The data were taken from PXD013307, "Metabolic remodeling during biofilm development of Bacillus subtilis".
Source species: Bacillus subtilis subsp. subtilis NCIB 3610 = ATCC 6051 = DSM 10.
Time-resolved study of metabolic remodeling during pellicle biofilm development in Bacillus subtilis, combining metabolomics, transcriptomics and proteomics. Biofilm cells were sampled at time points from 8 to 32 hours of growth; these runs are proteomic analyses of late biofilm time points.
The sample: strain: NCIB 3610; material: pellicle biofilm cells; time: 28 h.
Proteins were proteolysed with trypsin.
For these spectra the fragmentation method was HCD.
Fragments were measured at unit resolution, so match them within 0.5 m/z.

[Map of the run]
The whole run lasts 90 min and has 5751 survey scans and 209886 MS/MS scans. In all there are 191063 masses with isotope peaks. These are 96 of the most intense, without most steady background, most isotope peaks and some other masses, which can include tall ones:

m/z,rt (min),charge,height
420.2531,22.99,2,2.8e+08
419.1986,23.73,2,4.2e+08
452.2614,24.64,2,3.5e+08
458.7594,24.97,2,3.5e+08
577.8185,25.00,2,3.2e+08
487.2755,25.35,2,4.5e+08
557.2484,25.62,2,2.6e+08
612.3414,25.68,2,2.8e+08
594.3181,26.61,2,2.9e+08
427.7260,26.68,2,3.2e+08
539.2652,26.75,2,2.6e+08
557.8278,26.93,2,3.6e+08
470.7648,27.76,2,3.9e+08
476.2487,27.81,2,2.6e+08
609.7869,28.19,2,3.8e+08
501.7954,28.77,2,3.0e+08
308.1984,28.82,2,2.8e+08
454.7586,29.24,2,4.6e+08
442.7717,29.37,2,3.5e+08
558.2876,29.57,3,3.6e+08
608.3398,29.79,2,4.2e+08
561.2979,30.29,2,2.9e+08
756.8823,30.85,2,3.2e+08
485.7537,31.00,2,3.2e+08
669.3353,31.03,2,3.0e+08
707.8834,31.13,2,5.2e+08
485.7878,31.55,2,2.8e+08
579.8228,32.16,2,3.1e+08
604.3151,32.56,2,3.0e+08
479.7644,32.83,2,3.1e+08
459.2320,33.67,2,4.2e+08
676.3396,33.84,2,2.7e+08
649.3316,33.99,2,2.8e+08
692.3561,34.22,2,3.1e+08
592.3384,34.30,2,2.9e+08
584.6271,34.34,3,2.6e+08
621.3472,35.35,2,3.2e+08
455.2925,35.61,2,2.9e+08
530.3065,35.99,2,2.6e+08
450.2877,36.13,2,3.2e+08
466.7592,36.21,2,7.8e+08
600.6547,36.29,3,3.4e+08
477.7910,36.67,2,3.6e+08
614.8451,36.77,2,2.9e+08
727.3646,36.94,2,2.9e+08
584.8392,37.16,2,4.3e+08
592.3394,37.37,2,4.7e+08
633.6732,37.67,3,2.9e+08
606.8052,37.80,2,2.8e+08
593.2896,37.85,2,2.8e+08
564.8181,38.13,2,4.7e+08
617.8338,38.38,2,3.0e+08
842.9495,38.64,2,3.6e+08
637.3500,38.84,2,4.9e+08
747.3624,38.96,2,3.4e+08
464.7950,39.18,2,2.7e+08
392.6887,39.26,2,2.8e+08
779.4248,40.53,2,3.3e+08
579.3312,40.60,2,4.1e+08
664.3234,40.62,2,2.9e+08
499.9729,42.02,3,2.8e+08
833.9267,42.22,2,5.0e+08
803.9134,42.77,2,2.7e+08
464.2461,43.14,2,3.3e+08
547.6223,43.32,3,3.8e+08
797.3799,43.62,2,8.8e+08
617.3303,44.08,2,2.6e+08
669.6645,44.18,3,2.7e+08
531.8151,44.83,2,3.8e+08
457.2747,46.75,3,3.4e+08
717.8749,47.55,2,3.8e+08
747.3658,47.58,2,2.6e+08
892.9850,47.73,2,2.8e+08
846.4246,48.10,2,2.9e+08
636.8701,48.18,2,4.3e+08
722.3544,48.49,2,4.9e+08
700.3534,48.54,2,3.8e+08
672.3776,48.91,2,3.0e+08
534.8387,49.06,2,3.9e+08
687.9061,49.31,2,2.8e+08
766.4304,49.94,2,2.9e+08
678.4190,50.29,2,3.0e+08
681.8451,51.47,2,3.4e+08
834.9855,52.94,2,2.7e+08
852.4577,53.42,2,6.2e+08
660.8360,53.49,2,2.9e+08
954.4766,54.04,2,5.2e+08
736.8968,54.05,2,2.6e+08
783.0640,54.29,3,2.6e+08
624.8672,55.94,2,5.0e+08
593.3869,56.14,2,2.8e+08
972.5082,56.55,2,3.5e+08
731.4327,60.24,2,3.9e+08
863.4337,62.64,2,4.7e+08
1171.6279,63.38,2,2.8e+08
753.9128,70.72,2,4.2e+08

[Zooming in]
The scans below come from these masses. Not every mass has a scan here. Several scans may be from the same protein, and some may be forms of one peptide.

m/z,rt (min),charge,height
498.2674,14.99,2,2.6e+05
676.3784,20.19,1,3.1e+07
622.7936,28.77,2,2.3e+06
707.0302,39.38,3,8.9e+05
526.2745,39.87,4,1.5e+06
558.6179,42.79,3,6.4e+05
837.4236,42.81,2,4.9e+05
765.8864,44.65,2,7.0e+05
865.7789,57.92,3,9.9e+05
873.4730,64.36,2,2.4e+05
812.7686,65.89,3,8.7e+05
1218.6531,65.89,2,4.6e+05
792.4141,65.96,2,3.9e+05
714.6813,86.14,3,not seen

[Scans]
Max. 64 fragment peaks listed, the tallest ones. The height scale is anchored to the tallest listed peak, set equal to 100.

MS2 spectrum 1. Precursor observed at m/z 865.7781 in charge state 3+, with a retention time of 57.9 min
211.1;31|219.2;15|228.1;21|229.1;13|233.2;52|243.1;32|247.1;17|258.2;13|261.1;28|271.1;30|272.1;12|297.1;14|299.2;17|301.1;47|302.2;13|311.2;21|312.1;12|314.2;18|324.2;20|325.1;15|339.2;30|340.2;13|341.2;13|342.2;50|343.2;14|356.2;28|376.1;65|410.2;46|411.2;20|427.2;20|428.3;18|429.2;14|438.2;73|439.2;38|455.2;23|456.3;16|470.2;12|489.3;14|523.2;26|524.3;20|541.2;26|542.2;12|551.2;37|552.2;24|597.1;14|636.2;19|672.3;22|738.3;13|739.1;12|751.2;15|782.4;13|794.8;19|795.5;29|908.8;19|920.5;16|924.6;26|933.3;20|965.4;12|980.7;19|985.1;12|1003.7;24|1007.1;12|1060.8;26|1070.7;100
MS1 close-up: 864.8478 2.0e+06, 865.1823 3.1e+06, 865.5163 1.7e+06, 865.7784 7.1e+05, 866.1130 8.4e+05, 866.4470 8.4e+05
Leading candidate: FLDMEIGQVSPVYLHDLSLYQK 0.90
Source protein: DNA replication and repair protein RecF (recF, P05651)
Peak annotations: {"a2": 233.2, "b2-H2O": 243.1, "b2": 261.1, "b3": 376.1, "y3": 438.2, "y4": 551.2, "b5": 636.2, "y12^2": 738.3, "y13^2": 782.4, "y17^2": 980.7, "b19-H2O^2": 1070.7}

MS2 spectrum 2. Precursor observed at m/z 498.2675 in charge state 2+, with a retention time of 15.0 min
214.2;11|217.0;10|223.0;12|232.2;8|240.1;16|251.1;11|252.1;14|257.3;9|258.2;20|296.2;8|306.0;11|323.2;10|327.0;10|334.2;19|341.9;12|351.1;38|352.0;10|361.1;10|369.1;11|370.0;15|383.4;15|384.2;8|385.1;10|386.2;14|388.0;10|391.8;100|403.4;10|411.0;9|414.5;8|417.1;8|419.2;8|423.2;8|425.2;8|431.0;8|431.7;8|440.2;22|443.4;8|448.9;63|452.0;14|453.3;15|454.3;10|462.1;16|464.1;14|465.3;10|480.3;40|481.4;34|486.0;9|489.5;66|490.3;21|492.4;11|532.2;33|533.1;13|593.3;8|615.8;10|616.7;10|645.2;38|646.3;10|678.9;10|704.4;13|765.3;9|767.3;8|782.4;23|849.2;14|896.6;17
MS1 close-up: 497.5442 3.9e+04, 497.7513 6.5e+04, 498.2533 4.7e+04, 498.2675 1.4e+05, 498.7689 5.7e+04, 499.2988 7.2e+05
Leading candidate: VNHIEQQK 0.99
Source protein: DNA replication and repair protein RecF (recF, P05651)
Peak annotations: {"b2": 214.2, "a3 or y5^2": 323.2, "b3-NH3": 334.2, "b3": 351.1, "b3 M+1": 352.0, "y3-H2O": 385.1, "y6^2": 391.8, "y7^2": 448.9, "b4": 464.1, "p-H2O^2": 489.5, "y4": 532.2, "y4 M+1": 533.1, "b5": 593.3, "y5": 645.2, "y5 M+1": 646.3, "y6": 782.4, "b7": 849.2}

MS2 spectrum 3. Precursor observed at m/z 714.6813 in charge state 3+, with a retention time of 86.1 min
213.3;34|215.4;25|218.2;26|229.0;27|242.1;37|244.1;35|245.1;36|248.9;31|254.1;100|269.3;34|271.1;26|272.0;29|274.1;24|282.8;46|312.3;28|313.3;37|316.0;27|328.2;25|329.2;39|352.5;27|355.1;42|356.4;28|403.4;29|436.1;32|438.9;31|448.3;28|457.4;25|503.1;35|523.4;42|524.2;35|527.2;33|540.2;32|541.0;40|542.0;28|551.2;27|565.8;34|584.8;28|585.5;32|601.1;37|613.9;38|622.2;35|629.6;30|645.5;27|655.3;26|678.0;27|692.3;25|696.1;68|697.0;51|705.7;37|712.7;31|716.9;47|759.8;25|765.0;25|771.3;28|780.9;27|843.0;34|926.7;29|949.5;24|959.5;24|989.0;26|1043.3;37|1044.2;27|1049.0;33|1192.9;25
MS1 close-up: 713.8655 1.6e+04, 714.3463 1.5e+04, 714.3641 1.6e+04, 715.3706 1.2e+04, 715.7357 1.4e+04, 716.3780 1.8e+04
Leading candidate: none found

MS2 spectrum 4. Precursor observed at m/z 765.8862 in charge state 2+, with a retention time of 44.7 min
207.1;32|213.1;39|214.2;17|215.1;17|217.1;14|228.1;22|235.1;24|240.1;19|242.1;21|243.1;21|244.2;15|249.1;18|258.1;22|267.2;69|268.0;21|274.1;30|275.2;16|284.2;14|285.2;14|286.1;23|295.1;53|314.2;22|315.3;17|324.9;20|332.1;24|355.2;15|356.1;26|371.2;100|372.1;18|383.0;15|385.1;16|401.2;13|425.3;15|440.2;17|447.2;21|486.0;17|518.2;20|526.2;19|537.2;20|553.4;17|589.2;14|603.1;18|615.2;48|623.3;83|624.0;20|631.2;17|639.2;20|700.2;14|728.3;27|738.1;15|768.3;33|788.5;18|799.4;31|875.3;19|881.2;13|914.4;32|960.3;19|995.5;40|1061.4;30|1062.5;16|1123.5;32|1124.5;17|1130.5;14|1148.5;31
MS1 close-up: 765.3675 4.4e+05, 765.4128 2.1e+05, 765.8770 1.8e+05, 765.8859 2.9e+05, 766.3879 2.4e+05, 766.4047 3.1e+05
Leading candidate: MYIQNLELTSYR 0.99
Source protein: DNA replication and repair protein RecF (recF, P05651)
Peak annotations: {"a2": 267.2, "b2": 295.1, "y3": 425.3, "b4-H2O": 518.2, "y4": 526.2, "y5": 639.2, "y6": 768.3, "b7-NH3": 875.3, "y8": 995.5, "y9": 1123.5, "y9 M+1": 1124.5}

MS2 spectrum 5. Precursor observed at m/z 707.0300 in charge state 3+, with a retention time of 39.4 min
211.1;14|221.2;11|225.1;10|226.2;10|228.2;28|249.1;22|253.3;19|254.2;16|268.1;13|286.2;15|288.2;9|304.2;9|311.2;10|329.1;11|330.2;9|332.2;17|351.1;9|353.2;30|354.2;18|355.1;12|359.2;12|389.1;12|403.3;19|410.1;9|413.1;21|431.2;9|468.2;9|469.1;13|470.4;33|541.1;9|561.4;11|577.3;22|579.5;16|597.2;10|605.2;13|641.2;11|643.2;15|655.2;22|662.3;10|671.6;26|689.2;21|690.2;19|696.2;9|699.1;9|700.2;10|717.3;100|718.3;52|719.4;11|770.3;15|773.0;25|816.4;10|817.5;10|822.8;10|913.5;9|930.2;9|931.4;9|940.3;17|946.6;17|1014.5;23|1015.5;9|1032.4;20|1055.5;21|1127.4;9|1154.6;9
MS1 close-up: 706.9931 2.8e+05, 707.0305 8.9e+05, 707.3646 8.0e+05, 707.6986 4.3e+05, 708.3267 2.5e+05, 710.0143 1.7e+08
Leading candidate: VQTFVTTTSVDGIDHETLR 0.99
Source protein: DNA replication and repair protein RecF (recF, P05651)
Peak annotations: {"b2-NH3": 211.1, "b2": 228.2, "y2": 288.2, "b3-H2O": 311.2, "b3": 329.1, "y3": 389.1, "y5": 655.2, "y6": 770.3, "y14^2": 773.0, "y8": 940.3, "y17^2": 946.6, "y9": 1055.5, "y10": 1154.6}

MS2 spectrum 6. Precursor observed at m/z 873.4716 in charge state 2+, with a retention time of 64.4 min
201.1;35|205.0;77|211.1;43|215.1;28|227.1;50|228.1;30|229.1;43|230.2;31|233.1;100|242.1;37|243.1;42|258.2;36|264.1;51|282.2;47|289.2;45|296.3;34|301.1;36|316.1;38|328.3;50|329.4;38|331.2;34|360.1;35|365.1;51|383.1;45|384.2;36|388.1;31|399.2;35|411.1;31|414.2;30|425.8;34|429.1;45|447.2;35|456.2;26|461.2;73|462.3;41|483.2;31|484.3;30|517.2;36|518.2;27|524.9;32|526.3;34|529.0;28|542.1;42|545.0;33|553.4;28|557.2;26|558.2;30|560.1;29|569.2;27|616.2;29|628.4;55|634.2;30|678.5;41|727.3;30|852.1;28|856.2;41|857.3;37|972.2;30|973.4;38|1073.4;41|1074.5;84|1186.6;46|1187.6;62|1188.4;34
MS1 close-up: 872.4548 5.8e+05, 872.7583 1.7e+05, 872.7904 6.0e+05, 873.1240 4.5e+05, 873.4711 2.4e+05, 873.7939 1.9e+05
Leading candidate: TMLDVLTDQLVEVAAK 0.99
Source protein: DNA replication and repair protein RecF (recF, P05651)
Peak annotations: {"a2": 205.0, "b2-H2O": 215.1, "b2": 233.1, "y3": 289.2, "b4": 461.2, "y5": 517.2, "b5": 560.1, "y6": 616.2, "y10": 1073.4, "y11": 1186.6}

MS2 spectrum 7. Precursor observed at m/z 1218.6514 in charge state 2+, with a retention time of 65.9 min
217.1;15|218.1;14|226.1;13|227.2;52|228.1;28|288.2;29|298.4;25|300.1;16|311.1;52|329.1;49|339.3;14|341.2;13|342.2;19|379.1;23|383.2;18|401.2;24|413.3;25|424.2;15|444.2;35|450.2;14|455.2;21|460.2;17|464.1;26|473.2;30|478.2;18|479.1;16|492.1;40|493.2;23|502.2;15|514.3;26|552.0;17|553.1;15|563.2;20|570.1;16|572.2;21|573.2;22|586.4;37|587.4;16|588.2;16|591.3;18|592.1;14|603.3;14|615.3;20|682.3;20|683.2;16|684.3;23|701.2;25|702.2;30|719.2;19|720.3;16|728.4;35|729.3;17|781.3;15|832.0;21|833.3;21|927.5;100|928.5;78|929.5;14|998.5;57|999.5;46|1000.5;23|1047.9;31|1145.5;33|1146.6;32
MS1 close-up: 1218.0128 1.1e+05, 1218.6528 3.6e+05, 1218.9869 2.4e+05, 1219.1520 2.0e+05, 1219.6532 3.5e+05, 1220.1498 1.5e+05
Leading candidate: LSQYVGALNTIMFAPEDLNLVK 0.99
Source protein: DNA replication and repair protein RecF (recF, P05651)
Peak annotations: {"b3-H2O": 311.1, "b3": 329.1, "y3-H2O": 341.2, "y3-NH3": 342.2, "y4-H2O": 455.2, "a4": 464.1, "y4": 473.2, "b4": 492.1, "a5": 563.2, "b5-H2O": 573.2, "y5": 586.4, "y5 M+1": 587.4, "b5": 591.3, "y6-NH3": 684.3, "b7-H2O or y6": 701.2, "b7": 719.2, "y8": 927.5, "y9": 998.5, "y9 M+1": 999.5, "y10": 1145.5}

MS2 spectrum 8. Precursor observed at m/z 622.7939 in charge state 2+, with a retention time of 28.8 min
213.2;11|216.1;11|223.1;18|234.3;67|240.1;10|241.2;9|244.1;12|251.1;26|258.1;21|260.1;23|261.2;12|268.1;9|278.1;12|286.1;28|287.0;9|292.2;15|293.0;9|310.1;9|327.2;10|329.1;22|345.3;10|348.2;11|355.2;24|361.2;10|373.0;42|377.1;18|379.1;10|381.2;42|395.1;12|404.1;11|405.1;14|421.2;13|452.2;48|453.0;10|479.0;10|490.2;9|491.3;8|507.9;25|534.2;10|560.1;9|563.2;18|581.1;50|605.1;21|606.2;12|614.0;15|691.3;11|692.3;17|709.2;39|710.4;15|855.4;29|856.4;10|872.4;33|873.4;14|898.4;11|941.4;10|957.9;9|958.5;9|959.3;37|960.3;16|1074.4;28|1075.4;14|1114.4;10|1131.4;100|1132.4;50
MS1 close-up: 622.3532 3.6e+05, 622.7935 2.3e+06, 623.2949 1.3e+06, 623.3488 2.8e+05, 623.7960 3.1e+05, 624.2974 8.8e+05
Leading candidate: IGDSYQEAFSK 0.99
Source protein: DNA replication and repair protein RecF (recF, P05651)
Peak annotations: {"y2-H2O": 216.1, "y2": 234.3, "a3": 258.1, "b3-H2O": 268.1, "b3": 286.1, "b4-H2O or y6^2": 355.2, "b4": 373.0, "y3": 381.2, "y4": 452.2, "y5-H2O": 563.2, "y5": 581.1, "p-H2O^2": 614.0, "y6-H2O": 691.3, "y6": 709.2, "y7-NH3": 855.4, "y7-NH3 M+1": 856.4, "y7": 872.4, "y7 M+1": 873.4, "y8-H2O": 941.4, "y8": 959.3, "y8 M+1": 960.3, "y9": 1074.4, "y9 M+1": 1075.4, "y10-NH3": 1114.4, "y10": 1131.4, "y10 M+1": 1132.4}

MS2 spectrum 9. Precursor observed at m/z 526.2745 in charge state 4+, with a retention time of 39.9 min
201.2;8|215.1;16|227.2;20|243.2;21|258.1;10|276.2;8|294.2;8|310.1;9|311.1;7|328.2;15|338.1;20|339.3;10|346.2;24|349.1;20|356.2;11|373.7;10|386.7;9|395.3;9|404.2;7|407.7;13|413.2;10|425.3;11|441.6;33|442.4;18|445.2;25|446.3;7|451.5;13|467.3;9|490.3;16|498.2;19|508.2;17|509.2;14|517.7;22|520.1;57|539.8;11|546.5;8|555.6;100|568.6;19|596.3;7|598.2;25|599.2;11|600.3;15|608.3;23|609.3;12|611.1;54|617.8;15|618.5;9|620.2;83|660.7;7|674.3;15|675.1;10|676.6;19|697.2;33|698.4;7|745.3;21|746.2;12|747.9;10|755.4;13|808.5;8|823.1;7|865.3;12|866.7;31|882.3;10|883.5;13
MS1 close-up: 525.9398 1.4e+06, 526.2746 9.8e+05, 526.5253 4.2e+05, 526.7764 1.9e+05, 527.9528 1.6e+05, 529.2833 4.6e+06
Leading candidate: GVTLSGPHRDDVLFYVNGR 0.99
Source protein: DNA replication and repair protein RecF (recF, P05651)
Peak annotations: {"b3": 258.1, "y3-H2O": 328.2, "y3": 346.2, "y4": 445.2, "y4 M+1": 446.3, "b11^2": 568.6, "y5": 608.3, "y5 M+1": 609.3, "b12^2": 617.8, "b13^2": 674.3, "b14^2": 747.9, "y6": 755.4, "y14^2": 823.1, "y15^2": 866.7}

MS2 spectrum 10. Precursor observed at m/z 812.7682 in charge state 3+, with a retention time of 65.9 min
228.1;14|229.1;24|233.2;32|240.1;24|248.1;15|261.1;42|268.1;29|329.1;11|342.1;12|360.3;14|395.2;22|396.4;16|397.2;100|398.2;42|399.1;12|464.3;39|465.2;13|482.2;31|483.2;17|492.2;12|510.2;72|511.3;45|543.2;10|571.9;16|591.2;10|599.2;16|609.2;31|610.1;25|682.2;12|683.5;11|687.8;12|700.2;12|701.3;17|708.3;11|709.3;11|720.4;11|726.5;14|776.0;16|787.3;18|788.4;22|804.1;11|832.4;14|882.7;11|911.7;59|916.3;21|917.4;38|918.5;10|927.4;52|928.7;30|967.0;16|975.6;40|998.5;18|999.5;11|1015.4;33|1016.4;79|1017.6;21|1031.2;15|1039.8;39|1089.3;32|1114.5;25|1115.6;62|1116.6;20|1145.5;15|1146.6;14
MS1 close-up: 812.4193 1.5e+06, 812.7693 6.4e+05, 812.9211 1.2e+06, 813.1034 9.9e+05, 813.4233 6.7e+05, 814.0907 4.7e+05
Same neutral mass as scan 7, at another charge and at about the same time. Recurring here: scan 7's b3, b4, b5, y8 and y9.
Leading candidate: LSQYVGALNTIMFAPEDLNLVK 0.90
Source protein: DNA replication and repair protein RecF (recF, P05651)
Peak annotations: {"y2-H2O": 228.1, "y2-NH3": 229.1, "b3": 329.1, "y8^2 or a4": 464.3, "b4": 492.2, "b11-H2O^2": 571.9, "b5": 591.2, "y6-H2O": 683.5, "y6 or b7-H2O": 701.3, "b13^2": 720.4, "b15^2": 804.1, "b8": 832.4, "y8": 927.4, "y9": 998.5, "y9 M+1": 999.5, "b19^2": 1039.8, "y10 or b21^2": 1145.5}

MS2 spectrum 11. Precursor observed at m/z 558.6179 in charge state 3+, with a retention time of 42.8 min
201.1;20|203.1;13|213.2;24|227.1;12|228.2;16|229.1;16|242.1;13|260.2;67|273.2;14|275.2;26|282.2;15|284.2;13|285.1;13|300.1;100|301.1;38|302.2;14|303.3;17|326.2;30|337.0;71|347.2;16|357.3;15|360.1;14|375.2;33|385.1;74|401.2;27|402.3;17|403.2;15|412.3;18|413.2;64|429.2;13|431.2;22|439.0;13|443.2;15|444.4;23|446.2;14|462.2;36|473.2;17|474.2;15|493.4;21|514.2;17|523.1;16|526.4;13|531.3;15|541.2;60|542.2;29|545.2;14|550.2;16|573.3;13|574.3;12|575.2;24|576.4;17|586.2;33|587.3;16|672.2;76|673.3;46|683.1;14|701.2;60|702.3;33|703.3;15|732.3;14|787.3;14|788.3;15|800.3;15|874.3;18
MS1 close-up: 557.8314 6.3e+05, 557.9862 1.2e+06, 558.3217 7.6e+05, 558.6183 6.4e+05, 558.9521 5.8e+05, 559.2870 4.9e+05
Leading candidate: YHTALDVSDPLDLSK 0.99
Source protein: DNA replication and repair protein RecF (recF, P05651)
Peak annotations: {"y3": 347.2, "b8^2": 444.4, "y4": 462.2, "b4": 473.2, "b10-H2O^2": 541.2, "b10^2": 550.2, "y5": 575.2, "b5": 586.2, "b5 M+1": 587.3, "y6": 672.2, "b6": 701.2, "b6 M+1": 702.3, "y7": 787.3, "b7": 800.3, "y8": 874.3}

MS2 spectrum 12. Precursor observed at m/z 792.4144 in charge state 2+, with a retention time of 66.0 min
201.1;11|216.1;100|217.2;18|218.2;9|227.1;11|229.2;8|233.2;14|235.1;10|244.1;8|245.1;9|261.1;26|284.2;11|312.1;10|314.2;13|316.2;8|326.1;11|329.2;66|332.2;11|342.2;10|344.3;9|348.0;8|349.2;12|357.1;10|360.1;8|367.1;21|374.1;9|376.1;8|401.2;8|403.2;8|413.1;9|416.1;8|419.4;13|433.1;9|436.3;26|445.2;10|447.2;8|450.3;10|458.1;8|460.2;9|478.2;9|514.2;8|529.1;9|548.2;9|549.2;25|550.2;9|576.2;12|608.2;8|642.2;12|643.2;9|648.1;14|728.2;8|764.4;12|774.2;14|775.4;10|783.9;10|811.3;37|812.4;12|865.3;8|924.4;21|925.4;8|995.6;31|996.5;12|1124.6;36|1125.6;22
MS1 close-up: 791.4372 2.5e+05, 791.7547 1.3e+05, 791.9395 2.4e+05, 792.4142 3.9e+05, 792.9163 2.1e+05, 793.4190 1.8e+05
Leading candidate: TNLMEAIYVLSMAK 0.99
Source protein: DNA replication and repair protein RecF (recF, P05651)
Peak annotations: {"y2-NH3": 201.1, "b2": 216.1, "b3-NH3": 312.1, "b3": 329.2, "y3": 349.2, "y4": 436.3, "b4": 460.2, "y5": 549.2, "y5 M+1": 550.2, "b6-H2O": 642.2, "y7": 811.3, "y7 M+1": 812.4, "y8": 924.4, "y8 M+1": 925.4, "y9": 995.6, "y9 M+1": 996.5, "y10": 1124.6, "y10 M+1": 1125.6}

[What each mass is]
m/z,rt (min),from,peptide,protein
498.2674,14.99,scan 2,VNHIEQQK,recF
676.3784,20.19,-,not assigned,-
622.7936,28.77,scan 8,IGDSYQEAFSK,recF
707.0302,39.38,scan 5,VQTFVTTTSVDGIDHETLR,recF
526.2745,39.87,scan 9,GVTLSGPHRDDVLFYVNGR,recF
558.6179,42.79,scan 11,YHTALDVSDPLDLSK,recF
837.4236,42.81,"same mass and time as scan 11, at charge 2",YHTALDVSDPLDLSK,recF
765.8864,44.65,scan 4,MYIQNLELTSYR,recF
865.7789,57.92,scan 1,FLDMEIGQVSPVYLHDLSLYQK,recF
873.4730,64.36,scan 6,TMLDVLTDQLVEVAAK,recF
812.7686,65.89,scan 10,LSQYVGALNTIMFAPEDLNLVK,recF
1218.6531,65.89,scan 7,LSQYVGALNTIMFAPEDLNLVK,recF
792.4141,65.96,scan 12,TNLMEAIYVLSMAK,recF
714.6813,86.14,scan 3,not assigned,-

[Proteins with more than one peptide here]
- Scans 1, 2, 4, 5, 6, 7, 8, 9, 10, 11 and 12: 10 peptides of DNA replication and repair protein RecF (recF, P05651). These scans cover residues 1-12, 37-50, 96-125, 134-155, 176-191, 225-250, 259-277 and 338-356 of its 370 residues.